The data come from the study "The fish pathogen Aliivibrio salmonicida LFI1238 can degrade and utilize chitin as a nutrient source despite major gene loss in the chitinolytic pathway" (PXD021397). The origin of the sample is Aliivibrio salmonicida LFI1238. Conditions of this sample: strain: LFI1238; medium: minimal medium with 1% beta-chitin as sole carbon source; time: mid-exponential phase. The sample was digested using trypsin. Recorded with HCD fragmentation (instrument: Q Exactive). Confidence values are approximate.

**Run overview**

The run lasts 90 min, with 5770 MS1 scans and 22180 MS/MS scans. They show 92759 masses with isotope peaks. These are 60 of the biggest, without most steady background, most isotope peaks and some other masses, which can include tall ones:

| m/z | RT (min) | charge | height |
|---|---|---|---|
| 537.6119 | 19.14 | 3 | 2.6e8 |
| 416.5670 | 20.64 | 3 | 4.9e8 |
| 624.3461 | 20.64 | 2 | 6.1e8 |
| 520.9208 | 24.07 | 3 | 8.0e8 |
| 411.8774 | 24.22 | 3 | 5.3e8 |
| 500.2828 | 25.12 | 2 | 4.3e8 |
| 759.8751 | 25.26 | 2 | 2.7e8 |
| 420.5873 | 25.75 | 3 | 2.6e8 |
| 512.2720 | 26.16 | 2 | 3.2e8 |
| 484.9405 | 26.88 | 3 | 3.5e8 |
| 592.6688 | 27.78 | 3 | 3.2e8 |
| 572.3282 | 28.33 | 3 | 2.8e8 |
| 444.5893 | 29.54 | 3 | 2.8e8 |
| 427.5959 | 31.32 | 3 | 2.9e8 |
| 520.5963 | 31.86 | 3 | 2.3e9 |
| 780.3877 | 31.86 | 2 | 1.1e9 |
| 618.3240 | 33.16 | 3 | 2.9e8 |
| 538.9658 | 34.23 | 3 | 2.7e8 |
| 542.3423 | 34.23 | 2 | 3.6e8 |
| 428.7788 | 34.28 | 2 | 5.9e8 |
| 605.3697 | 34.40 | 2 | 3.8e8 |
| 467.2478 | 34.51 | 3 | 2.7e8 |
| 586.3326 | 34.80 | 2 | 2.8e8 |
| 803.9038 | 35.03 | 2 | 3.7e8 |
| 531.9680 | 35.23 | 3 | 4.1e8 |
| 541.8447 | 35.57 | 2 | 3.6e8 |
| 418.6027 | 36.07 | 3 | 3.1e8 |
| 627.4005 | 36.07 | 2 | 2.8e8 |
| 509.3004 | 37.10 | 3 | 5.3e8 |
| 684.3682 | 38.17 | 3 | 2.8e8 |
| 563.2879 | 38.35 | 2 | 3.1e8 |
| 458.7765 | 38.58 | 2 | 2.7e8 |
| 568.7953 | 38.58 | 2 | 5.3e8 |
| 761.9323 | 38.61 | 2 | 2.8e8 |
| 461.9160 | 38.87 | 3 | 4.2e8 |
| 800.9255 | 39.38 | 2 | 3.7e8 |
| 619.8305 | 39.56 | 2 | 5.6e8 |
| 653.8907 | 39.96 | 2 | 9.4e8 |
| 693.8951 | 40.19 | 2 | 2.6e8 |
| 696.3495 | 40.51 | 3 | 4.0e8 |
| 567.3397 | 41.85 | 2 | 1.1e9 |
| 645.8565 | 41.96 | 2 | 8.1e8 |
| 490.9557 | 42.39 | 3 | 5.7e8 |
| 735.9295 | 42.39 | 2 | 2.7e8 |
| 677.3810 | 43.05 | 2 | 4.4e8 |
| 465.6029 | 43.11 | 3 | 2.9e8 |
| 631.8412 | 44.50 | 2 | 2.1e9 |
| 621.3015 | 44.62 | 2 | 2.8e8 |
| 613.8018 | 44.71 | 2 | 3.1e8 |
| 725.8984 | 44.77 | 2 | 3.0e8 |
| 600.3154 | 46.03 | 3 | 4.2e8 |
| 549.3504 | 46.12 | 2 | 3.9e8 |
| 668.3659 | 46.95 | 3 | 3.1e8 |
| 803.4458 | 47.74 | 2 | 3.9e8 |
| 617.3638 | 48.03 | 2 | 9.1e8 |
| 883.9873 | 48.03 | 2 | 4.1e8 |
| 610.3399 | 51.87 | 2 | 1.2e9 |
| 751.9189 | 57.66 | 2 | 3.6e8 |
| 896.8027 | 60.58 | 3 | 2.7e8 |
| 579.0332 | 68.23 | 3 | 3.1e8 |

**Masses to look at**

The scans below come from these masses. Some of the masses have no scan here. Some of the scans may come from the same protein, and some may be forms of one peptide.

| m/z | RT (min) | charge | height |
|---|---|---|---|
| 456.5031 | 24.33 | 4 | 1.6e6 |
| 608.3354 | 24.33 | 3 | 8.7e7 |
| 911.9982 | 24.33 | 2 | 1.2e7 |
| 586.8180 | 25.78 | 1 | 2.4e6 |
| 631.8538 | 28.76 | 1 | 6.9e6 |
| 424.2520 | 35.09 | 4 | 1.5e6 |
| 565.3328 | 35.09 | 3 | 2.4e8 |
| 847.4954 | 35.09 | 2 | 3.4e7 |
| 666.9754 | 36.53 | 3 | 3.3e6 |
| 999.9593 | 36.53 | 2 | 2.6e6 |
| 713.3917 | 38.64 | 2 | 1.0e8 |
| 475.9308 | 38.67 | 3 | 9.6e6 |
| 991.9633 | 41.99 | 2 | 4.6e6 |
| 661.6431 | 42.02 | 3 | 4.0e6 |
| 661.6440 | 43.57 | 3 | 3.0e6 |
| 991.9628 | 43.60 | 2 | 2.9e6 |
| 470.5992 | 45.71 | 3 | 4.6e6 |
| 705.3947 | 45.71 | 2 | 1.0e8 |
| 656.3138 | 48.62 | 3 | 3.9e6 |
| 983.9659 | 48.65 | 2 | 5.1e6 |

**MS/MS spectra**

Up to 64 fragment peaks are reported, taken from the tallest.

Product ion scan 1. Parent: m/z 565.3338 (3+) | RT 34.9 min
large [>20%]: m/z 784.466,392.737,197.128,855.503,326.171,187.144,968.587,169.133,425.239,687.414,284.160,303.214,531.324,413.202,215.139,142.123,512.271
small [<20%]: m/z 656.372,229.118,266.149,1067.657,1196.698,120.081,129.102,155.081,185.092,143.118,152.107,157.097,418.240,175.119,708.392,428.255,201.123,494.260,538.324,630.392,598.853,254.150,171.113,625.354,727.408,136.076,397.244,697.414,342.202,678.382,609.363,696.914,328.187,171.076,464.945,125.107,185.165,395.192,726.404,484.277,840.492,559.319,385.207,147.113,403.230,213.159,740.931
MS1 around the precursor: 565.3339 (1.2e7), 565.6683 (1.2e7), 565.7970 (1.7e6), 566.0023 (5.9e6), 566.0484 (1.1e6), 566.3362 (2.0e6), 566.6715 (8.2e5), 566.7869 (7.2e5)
Fragment annotation: 129.102 = y1-18, 147.113 = y1, 155.081 = internal PG, 157.097 = internal GV, 185.092 = internal SP, 185.165 = internal VI-28, 187.144 = a2, 197.128 = b2-18, 201.123 = internal VE-28, 213.159 = internal VI, 215.139 = b2, 229.118 = internal VE, 254.150 = internal PGV, 284.160 = b3-18, 303.214 = y2, 326.171 = internal PVE, 328.187 = internal VEV, 342.202 = internal EVI, 385.207 = internal TSPV, 392.737 = y7^2+, 413.202 = internal SPVE, 418.240 = y3, 425.239 = internal PVEV, 428.255 = y8^2+, 464.945 = y13^3+, 531.324 = y4, 538.324 = internal PVEVI, 598.853 = y11^2+, 609.363 = internal PVEVIA, 630.392 = y5, 687.414 = y6, 696.914 = y13^2+, 697.414 = y13^2+ iso1, 708.392 = b7-18, 726.404 = b7, 784.466 = y7, 855.503 = y8, 968.587 = y9, 1067.657 = y10, 1196.698 = y11
Proposed sequence: LTSPVEVIAPGVIDRK
Conf.: 0.99
Source protein: ATP synthase subunit alpha (atpA, B6EHT9)

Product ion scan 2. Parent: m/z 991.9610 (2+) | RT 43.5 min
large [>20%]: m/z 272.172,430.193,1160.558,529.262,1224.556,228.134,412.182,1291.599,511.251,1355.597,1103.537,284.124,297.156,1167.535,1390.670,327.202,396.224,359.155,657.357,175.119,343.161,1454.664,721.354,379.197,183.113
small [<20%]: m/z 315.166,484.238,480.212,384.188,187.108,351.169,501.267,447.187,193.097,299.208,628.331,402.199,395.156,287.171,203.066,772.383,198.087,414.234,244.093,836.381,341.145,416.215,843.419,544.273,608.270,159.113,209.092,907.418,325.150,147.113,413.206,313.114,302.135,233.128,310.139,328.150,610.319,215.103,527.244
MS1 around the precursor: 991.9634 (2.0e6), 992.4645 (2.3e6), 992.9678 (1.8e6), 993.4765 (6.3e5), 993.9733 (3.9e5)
Fragment annotation: 147.113 = y1, 203.066 = b2, 228.134 = internal VGA, 284.124 = b3-18, 287.171 = y3-64, 302.135 = b3, 315.166 = internal SVGA, 327.202 = internal VGAV, 341.145 = b4-18, 351.169 = y3, 359.155 = b4, 402.199 = a5, 412.182 = b5-18, 416.215 = y4-64, 430.193 = b5, 447.187 = internal PYAD, 480.212 = y4, 501.267 = a6, 511.251 = b6-18, 529.262 = b6, 544.273 = y5-64, 608.270 = y5, 610.319 = b7-18, 628.331 = b7, 657.357 = y6-64, 721.354 = y6, 772.383 = y7-64, 836.381 = y7, 843.419 = y8-64, 907.418 = y8, 1103.537 = y10-64, 1160.558 = y11-64, 1167.535 = y10, 1224.556 = y11, 1291.599 = y12-64, 1355.597 = y12, 1390.670 = y13-64, 1454.664 = y13
Proposed sequence: DSVGAVVMGPYADLQEGM[+15.9949]K
Conf.: 0.99
Source protein: ATP synthase subunit alpha (atpA, B6EHT9)

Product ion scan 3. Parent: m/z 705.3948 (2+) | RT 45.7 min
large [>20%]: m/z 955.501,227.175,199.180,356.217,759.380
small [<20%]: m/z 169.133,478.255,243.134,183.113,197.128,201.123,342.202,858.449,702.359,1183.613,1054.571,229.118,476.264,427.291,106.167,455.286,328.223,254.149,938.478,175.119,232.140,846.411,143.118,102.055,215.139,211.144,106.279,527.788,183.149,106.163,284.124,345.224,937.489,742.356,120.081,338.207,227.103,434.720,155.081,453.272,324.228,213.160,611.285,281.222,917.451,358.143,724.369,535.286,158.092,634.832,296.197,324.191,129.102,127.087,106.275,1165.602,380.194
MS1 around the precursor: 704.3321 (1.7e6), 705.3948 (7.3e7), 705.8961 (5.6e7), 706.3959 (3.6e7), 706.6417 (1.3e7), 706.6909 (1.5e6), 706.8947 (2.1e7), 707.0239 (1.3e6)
Fragment annotation: 102.055 = E immonium, 127.087 = internal GP-28, 155.081 = internal GP, 158.092 = y1-17, 169.133 = internal VP-28, 175.119 = y1, 197.128 = internal VP, 199.180 = a2, 201.123 = internal EV-28, 215.139 = internal LE-28, 227.103 = internal PE, 227.175 = b2, 229.118 = internal EV, 232.140 = y2, 243.134 = internal LE, 254.149 = internal PVG, 284.124 = internal GPE, 296.197 = internal VPV, 324.191 = internal LEV-18, 328.223 = a3, 338.207 = b3-18, 342.202 = internal LEV, 345.224 = y3, 356.217 = b3, 358.143 = internal PEM, 380.194 = y7^2+, 427.291 = a4, 455.286 = b4, 476.264 = y4, 478.255 = y9^2+, 527.788 = y10^2+, 611.285 = internal PVGPEM, 702.359 = y6, 742.356 = y7-17, 759.380 = y7, 858.449 = y8, 937.489 = y9-18, 938.478 = y9-17, 955.501 = y9, 1054.571 = y10, 1165.602 = y11-18, 1183.613 = y11
Proposed sequence: ILEVPVGPEMLGR
Conf.: 0.99
Source protein: ATP synthase subunit alpha (atpA, B6EHT9)

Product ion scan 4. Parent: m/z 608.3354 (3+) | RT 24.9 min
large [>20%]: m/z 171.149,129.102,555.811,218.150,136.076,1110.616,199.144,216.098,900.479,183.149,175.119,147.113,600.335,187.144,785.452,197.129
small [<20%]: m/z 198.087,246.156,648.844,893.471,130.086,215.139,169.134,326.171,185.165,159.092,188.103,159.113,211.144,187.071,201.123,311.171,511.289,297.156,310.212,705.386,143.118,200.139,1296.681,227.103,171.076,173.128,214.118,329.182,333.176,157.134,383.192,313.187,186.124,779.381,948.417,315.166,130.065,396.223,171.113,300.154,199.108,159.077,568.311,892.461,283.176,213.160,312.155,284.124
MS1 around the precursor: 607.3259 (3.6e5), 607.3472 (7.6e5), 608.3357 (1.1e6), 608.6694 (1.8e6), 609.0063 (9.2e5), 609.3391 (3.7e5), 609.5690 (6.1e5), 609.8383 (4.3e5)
Fragment annotation: 129.102 = y1-18, 130.086 = y1-17, 143.118 = internal LG-28, 147.113 = y1, 159.077 = internal GE-28, 171.113 = internal LG, 171.149 = a2, 183.149 = internal PI-28, 186.124 = internal GK, 187.071 = internal GE, 187.144 = internal TL-28, 188.103 = internal NT-28, 197.129 = internal TL-18, 198.087 = internal NT-18, 199.108 = internal EP-28, 199.144 = b2, 200.139 = y2-18, 201.123 = y2-17, 211.144 = internal PI, 214.118 = internal VN, 215.139 = internal TL, 216.098 = internal NT, 218.150 = y2, 227.103 = internal EP, 283.176 = internal KGP, 284.124 = internal GEP, 300.154 = internal LGE, 311.171 = internal NTL-18, 313.187 = b3, 315.166 = y3-18, 326.171 = internal PID, 329.182 = internal NTL, 333.176 = y3, 383.192 = internal PIDG, 396.223 = b4-18, 511.289 = internal PIDGK, 555.811 = y11^2+, 568.311 = internal PIDGKG, 600.335 = y6, 648.844 = y13^2+, 705.386 = y14^2+, 785.452 = y8, 900.479 = y9, 1110.616 = y11, 1296.681 = y13
Proposed sequence: VVNTLGEPIDGKGPIDAK
Conf.: 0.99
Source protein: ATP synthase subunit alpha (atpA, B6EHT9)

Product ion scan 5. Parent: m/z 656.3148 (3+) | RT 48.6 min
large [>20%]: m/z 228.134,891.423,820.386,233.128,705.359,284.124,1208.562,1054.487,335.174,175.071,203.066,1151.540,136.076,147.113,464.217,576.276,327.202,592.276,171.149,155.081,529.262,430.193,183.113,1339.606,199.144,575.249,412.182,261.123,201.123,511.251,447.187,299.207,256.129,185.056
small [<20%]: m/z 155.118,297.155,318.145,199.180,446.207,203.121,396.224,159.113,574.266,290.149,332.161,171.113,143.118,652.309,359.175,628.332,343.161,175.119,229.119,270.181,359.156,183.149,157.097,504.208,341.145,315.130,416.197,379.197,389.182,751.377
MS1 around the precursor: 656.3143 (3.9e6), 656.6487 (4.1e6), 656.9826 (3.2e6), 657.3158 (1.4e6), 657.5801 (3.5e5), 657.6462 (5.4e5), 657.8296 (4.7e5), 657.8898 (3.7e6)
Relative to scan 2, the neutral mass is about 15.98 Da lighter. Recurring here: that scan's b2, b4, b5, b6, b7 and y1. Moved by the same mass: scan 2's y4 to 464.217, y5 to 592.276, y6 to 705.359, y7 to 820.386, y8 to 891.423.
Fragment annotation: 136.076 = Y immonium, 143.118 = internal AV-28, 147.113 = y1, 155.081 = internal GP, 157.097 = internal VG, 171.113 = internal AV, 171.149 = internal VV-28, 175.071 = a2, 185.056 = b2-18, 199.144 = internal VV, 201.123 = internal DL-28, 203.066 = b2, 228.134 = internal VGA, 229.119 = internal DL, 261.123 = y2-17, 270.181 = internal AVV, 284.124 = b3-18, 315.130 = internal QEG, 318.145 = y3-17, 327.202 = internal VGAV, 332.161 = internal PYA, 335.174 = y3, 341.145 = b4-18, 359.156 = b4, 389.182 = internal GPYA, 412.182 = b5-18, 430.193 = b5, 446.207 = y4-18, 447.187 = y4-17, 464.217 = y4, 511.251 = b6-18, 529.262 = b6, 574.266 = y5-18, 575.249 = y5-17, 576.276 = y10^2+, 592.276 = y5, 628.332 = b7, 705.359 = y6, 820.386 = y7, 891.423 = y8, 1054.487 = y9, 1151.540 = y10, 1208.562 = y11, 1339.606 = y12
Proposed sequence: DSVGAVVMGPYADLQEGMK
Conf.: 0.99
Source protein: ATP synthase subunit alpha (atpA, B6EHT9)

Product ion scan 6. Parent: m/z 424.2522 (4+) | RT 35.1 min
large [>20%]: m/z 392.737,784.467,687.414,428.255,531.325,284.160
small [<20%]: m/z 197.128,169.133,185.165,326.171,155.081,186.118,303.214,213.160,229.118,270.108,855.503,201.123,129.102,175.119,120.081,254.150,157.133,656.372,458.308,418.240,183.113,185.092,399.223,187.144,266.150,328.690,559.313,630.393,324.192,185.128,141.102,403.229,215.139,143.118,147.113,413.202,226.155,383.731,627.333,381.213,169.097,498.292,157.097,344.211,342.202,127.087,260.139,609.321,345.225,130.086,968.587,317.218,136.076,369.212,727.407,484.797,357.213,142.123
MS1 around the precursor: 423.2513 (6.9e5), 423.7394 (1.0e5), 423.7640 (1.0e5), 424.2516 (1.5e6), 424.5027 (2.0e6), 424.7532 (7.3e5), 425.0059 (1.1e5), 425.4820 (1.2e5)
Same neutral mass as scan 1, in a different charge state and at about the same time. Shared peaks include that scan's y4, y5, y6, y7, y7^2+, y8, y8^2+ and y9.
Fragment annotation: 127.087 = internal PG-28, 129.102 = y1-18, 130.086 = y1-17, 141.102 = internal AP-28, 147.113 = y1, 155.081 = internal PG, 157.097 = internal GV, 157.133 = internal IA-28, 169.097 = internal AP, 185.092 = internal SP, 185.128 = internal IA, 185.165 = internal VI-28, 187.144 = a2, 197.128 = b2-18, 201.123 = internal VE-28, 213.160 = internal VI, 215.139 = b2, 229.118 = internal VE, 254.150 = internal PGV, 284.160 = b3-18, 303.214 = y2, 324.192 = internal EVI-18, 326.171 = internal PVE, 342.202 = internal EVI, 344.211 = y6^2+, 381.213 = b4-18, 383.731 = y7-18^2+, 392.737 = y7^2+, 399.223 = b4, 413.202 = internal SPVE, 418.240 = y3, 428.255 = y8^2+, 484.797 = y9^2+, 498.292 = b5, 531.325 = y4, 609.321 = b6-18, 627.333 = b6, 630.393 = y5, 687.414 = y6, 784.467 = y7, 855.503 = y8, 968.587 = y9
Proposed sequence: LTSPVEVIAPGVIDRK
Conf.: 0.99
Source protein: ATP synthase subunit alpha (atpA, B6EHT9)

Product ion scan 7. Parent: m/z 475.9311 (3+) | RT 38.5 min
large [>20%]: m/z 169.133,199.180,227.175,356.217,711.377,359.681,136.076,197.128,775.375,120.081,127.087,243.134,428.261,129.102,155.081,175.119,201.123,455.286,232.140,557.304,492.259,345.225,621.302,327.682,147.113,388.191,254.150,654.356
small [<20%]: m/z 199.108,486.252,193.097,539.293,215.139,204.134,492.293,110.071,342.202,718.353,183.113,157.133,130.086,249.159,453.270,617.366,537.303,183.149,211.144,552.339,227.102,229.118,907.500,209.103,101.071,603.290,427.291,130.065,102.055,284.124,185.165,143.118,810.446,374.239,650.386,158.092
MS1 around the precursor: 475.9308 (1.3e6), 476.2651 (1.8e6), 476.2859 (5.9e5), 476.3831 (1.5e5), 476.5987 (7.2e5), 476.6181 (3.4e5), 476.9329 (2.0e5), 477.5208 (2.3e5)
Against scan 3, this peptide measures about 16.00 Da heavier. Shared peaks include scan 3's b2, b3, b4, y1, y2 and y3. Moved by the same mass, divided by the ion's charge: that scan's y4 to 492.259, y6 to 718.353, y7 to 775.375, y7^2+ to 388.191, y9^2+ to 486.252.
Fragment annotation: 102.055 = E immonium, 158.092 = y1-17, 175.119 = y1, 199.180 = a2, 227.175 = b2, 232.140 = y2, 254.150 = internal PVG, 284.124 = internal GPE, 327.682 = y6-64^2+, 342.202 = internal LEV, 345.225 = y3, 356.217 = b3, 359.681 = y6^2+, 388.191 = y7^2+, 427.291 = a4, 428.261 = y4-64, 455.286 = b4, 486.252 = y9^2+, 492.259 = y4, 552.339 = b5, 557.304 = y5-64, 603.290 = y5-18, 621.302 = y5, 654.356 = y6-64, 711.377 = y7-64, 718.353 = y6, 775.375 = y7, 810.446 = y8-64, 907.500 = y9-64
Proposed sequence: ILEVPVGPEM[+15.9949]LGR
Conf.: 0.99
Source protein: ATP synthase subunit alpha (atpA, B6EHT9)

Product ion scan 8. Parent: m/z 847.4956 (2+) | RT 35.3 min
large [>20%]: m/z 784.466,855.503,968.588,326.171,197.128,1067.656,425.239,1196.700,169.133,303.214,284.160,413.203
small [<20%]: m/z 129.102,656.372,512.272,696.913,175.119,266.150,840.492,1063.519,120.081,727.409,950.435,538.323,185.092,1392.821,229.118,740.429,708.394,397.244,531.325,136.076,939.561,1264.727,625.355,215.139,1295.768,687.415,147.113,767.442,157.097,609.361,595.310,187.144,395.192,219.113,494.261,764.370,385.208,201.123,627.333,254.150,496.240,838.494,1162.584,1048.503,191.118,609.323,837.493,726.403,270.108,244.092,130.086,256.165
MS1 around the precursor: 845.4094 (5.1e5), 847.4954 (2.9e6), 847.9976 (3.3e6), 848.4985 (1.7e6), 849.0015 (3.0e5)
The same neutral mass as scan 1, at another charge and at about the same time. Shared peaks include that scan's y4, y6, y7, y8, y9, y10, y11 and y13^2+.
Fragment annotation: 129.102 = y1-18, 130.086 = y1-17, 147.113 = y1, 157.097 = internal GV, 185.092 = internal SP, 187.144 = a2, 197.128 = b2-18, 201.123 = internal VE-28, 215.139 = b2, 229.118 = internal VE, 254.150 = internal PGV, 284.160 = b3-18, 303.214 = y2, 326.171 = internal PVE, 385.208 = internal TSPV, 413.203 = internal SPVE, 425.239 = internal PVEV, 531.325 = y4, 538.323 = internal PVEVI, 609.323 = b6-18, 609.361 = internal PVEVIA, 627.333 = b6, 687.415 = y6, 696.913 = y13^2+, 708.394 = b7-18, 726.403 = b7, 740.429 = y14^2+, 767.442 = y7-17, 784.466 = y7, 837.493 = y8-18, 838.494 = p-18^2+, 855.503 = y8, 968.588 = y9, 1067.656 = y10, 1196.700 = y11, 1295.768 = y12, 1392.821 = y13
Proposed sequence: LTSPVEVIAPGVIDRK
Conf.: 0.99
Source protein: ATP synthase subunit alpha (atpA, B6EHT9)

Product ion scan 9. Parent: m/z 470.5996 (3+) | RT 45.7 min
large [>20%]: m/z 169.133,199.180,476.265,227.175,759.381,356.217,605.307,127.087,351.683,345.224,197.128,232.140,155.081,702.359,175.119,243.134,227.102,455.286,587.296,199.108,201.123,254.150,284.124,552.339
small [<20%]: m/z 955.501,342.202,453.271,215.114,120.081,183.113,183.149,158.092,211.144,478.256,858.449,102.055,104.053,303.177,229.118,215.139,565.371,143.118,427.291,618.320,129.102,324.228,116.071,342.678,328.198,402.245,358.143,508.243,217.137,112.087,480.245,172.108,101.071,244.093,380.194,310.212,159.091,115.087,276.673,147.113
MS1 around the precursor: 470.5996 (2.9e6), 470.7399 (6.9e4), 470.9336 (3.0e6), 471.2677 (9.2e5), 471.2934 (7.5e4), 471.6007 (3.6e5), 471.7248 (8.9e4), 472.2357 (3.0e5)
Same neutral mass as scan 3, in a different charge state and at about the same time. Shared peaks include that scan's y3, y4, y6, y7, y7^2+, y8, y9 and y9^2+.
Fragment annotation: 102.055 = E immonium, 104.053 = M immonium, 112.087 = R-17 immonium, 127.087 = internal GP-28, 155.081 = internal GP, 158.092 = y1-17, 169.133 = internal VP-28, 175.119 = y1, 197.128 = internal VP, 199.108 = internal PE-28, 199.180 = a2, 201.123 = internal EV-28, 215.114 = y2-17, 215.139 = internal LE-28, 227.102 = internal PE, 227.175 = b2, 229.118 = internal EV, 232.140 = y2, 243.134 = internal LE, 254.150 = internal PVG, 284.124 = internal GPE, 328.198 = y3-17, 342.202 = internal LEV, 342.678 = y6-18^2+, 345.224 = y3, 351.683 = y6^2+, 356.217 = b3, 358.143 = internal PEM, 380.194 = y7^2+, 427.291 = a4, 455.286 = b4, 476.265 = y4, 478.256 = y9^2+, 480.245 = internal PVGPE, 552.339 = b5, 587.296 = y5-18, 605.307 = y5, 702.359 = y6, 759.381 = y7, 858.449 = y8, 955.501 = y9
Proposed sequence: ILEVPVGPEMLGR
Conf.: 0.99
Source protein: ATP synthase subunit alpha (atpA, B6EHT9)

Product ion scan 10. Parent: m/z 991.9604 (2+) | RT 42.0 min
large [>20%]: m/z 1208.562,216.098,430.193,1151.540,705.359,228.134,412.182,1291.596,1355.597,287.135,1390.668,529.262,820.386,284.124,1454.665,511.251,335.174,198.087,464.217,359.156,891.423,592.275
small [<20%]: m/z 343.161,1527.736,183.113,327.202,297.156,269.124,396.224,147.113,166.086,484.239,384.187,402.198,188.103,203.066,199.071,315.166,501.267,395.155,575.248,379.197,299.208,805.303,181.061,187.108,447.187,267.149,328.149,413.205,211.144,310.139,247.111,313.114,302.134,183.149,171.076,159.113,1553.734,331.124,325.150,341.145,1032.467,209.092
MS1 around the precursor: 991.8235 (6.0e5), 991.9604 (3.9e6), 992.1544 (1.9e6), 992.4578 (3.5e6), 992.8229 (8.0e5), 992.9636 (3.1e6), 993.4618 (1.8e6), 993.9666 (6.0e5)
The same precursor as scan 2. A modification may sit on another residue here, which would move the fragments between the two sites. The peaks in common include scan 2's b2, b3, b4, b5, b6, y1, y12 and y13.
Fragment annotation: 147.113 = y1, 159.113 = internal SV-28, 187.108 = internal SV, 203.066 = b2, 228.134 = internal VGA, 247.111 = internal VM[+15.9949], 284.124 = b3-18, 302.134 = b3, 315.166 = internal SVGA, 327.202 = internal VGAV, 335.174 = y3, 341.145 = b4-18, 359.156 = b4, 402.198 = a5, 412.182 = b5-18, 430.193 = b5, 447.187 = y4-17, 464.217 = y4, 501.267 = a6, 511.251 = b6-18, 529.262 = b6, 575.248 = y5-17, 592.275 = y5, 705.359 = y6, 820.386 = y7, 891.423 = y8, 1151.540 = y10, 1208.562 = y11, 1291.596 = y12-64, 1355.597 = y12, 1390.668 = y13-64, 1454.665 = y13, 1553.734 = y14
Proposed sequence: DSVGAVVM[+15.9949]GPYADLQEGMK
Conf.: 0.99
Source protein: ATP synthase subunit alpha (atpA, B6EHT9)

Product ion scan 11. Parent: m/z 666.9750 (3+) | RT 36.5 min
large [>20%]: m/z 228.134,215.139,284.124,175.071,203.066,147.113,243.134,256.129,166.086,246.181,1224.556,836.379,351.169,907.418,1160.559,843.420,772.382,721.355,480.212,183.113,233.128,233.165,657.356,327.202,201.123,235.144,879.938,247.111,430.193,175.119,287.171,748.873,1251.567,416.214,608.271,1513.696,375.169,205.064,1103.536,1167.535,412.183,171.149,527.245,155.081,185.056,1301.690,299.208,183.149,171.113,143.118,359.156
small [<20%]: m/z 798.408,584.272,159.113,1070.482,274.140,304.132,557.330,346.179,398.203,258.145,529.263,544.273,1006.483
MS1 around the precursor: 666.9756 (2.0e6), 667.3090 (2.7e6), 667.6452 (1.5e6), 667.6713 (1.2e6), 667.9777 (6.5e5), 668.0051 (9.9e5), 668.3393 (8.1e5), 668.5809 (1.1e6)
Relative to scan 2, the neutral mass is about 16.00 Da heavier. Shared peaks include scan 2's y3, y4, y5, y6, y7, y8, y10 and y11.
Fragment annotation: 147.113 = y1, 175.071 = a2, 185.056 = b2-18, 203.066 = b2, 228.134 = internal VGA, 274.140 = a3, 284.124 = b3-18, 287.171 = y3-64, 304.132 = internal VM[+15.9949]G, 327.202 = internal VGAV, 346.179 = internal VVM[+15.9949], 351.169 = y3, 359.156 = b4, 412.183 = b5-18, 416.214 = y4-64, 430.193 = b5, 480.212 = y4, 529.263 = b6, 544.273 = y5-64, 584.272 = y10^2+, 608.271 = y5, 657.356 = y6-64, 721.355 = y6, 772.382 = y7-64, 836.379 = y7, 843.420 = y8-64, 907.418 = y8, 1006.483 = y9-64, 1070.482 = y9, 1103.536 = y10-64, 1160.559 = y11-64, 1167.535 = y10, 1224.556 = y11
Proposed sequence: DSVGAVVM[+15.9949]GPYADLQEGM[+15.9949]K
Conf.: 0.99
Source protein: ATP synthase subunit alpha (atpA, B6EHT9)

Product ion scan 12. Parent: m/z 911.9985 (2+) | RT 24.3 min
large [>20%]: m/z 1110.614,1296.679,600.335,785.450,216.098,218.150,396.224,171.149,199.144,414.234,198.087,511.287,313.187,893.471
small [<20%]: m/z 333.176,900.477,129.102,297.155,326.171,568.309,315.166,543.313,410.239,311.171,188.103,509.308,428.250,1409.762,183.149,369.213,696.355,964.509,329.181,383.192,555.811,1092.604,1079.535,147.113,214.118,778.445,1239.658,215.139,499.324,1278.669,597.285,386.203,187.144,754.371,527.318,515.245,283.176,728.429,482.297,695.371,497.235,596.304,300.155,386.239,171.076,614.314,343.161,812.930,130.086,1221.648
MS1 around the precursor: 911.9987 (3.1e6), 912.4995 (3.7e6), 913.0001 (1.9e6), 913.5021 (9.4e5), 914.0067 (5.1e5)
Same neutral mass as scan 4, at another charge. The peaks in common include scan 4's y2, y3, y6, y8, y9, y11, y11^2+ and y13.
Fragment annotation: 129.102 = y1-18, 130.086 = y1-17, 147.113 = y1, 171.149 = a2, 187.144 = internal TL-28, 188.103 = internal NT-28, 198.087 = internal NT-18, 199.144 = b2, 214.118 = internal VN, 215.139 = internal TL, 216.098 = internal NT, 218.150 = y2, 283.176 = internal KGP, 300.155 = internal LGE, 311.171 = internal NTL-18, 313.187 = b3, 315.166 = y3-18, 326.171 = internal PID, 329.181 = internal NTL, 333.176 = y3, 383.192 = internal PIDG, 386.203 = internal NTLG, 386.239 = a4, 396.224 = b4-18, 414.234 = b4, 428.250 = y4-18, 499.324 = a5, 509.308 = b5-18, 511.287 = internal PIDGK, 527.318 = b5, 543.313 = y5, 555.811 = y11^2+, 568.309 = internal PIDGKG, 600.335 = y6, 695.371 = b7-18, 696.355 = b7-17, 728.429 = y7, 785.450 = y8, 812.930 = y16^2+, 900.477 = y9, 1092.604 = y11-18, 1110.614 = y11, 1221.648 = y12-18, 1239.658 = y12, 1278.669 = y13-18, 1296.679 = y13, 1409.762 = y14
Proposed sequence: VVNTLGEPIDGKGPIDAK
Conf.: 0.99
Source protein: ATP synthase subunit alpha (atpA, B6EHT9)

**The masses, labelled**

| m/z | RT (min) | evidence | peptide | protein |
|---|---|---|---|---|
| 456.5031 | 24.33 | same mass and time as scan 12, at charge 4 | VVNTLGEPIDGKGPIDAK | atpA |
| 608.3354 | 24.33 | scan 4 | VVNTLGEPIDGKGPIDAK | atpA |
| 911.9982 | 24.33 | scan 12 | VVNTLGEPIDGKGPIDAK | atpA |
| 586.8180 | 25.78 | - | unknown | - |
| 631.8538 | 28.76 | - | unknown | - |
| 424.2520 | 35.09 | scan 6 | LTSPVEVIAPGVIDRK | atpA |
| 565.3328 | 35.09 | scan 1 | LTSPVEVIAPGVIDRK | atpA |
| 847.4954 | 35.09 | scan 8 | LTSPVEVIAPGVIDRK | atpA |
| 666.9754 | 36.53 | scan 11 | DSVGAVVM[+15.9949]GPYADLQEGM[+15.9949]K | atpA |
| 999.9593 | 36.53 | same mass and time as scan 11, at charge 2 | DSVGAVVM[+15.9949]GPYADLQEGM[+15.9949]K | atpA |
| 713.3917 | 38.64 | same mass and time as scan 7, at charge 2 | ILEVPVGPEM[+15.9949]LGR | atpA |
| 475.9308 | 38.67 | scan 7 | ILEVPVGPEM[+15.9949]LGR | atpA |
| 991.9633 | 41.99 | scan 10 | DSVGAVVM[+15.9949]GPYADLQEGMK | atpA |
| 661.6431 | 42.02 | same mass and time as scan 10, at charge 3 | DSVGAVVM[+15.9949]GPYADLQEGMK | atpA |
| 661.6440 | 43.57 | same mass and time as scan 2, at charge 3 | DSVGAVVMGPYADLQEGM[+15.9949]K | atpA |
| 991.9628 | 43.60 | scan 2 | DSVGAVVMGPYADLQEGM[+15.9949]K | atpA |
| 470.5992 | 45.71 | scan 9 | ILEVPVGPEMLGR | atpA |
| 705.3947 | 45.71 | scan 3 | ILEVPVGPEMLGR | atpA |
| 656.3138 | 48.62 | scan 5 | DSVGAVVMGPYADLQEGMK | atpA |
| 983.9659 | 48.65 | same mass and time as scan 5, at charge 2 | DSVGAVVMGPYADLQEGMK | atpA |

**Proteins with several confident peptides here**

- Scans 1, 2, 3, 4, 5, 6, 7, 8, 9, 10, 11 and 12: 4 peptides of ATP synthase subunit alpha (atpA, B6EHT9). These scans cover residues 69-87 and 94-140 of its 513 residues.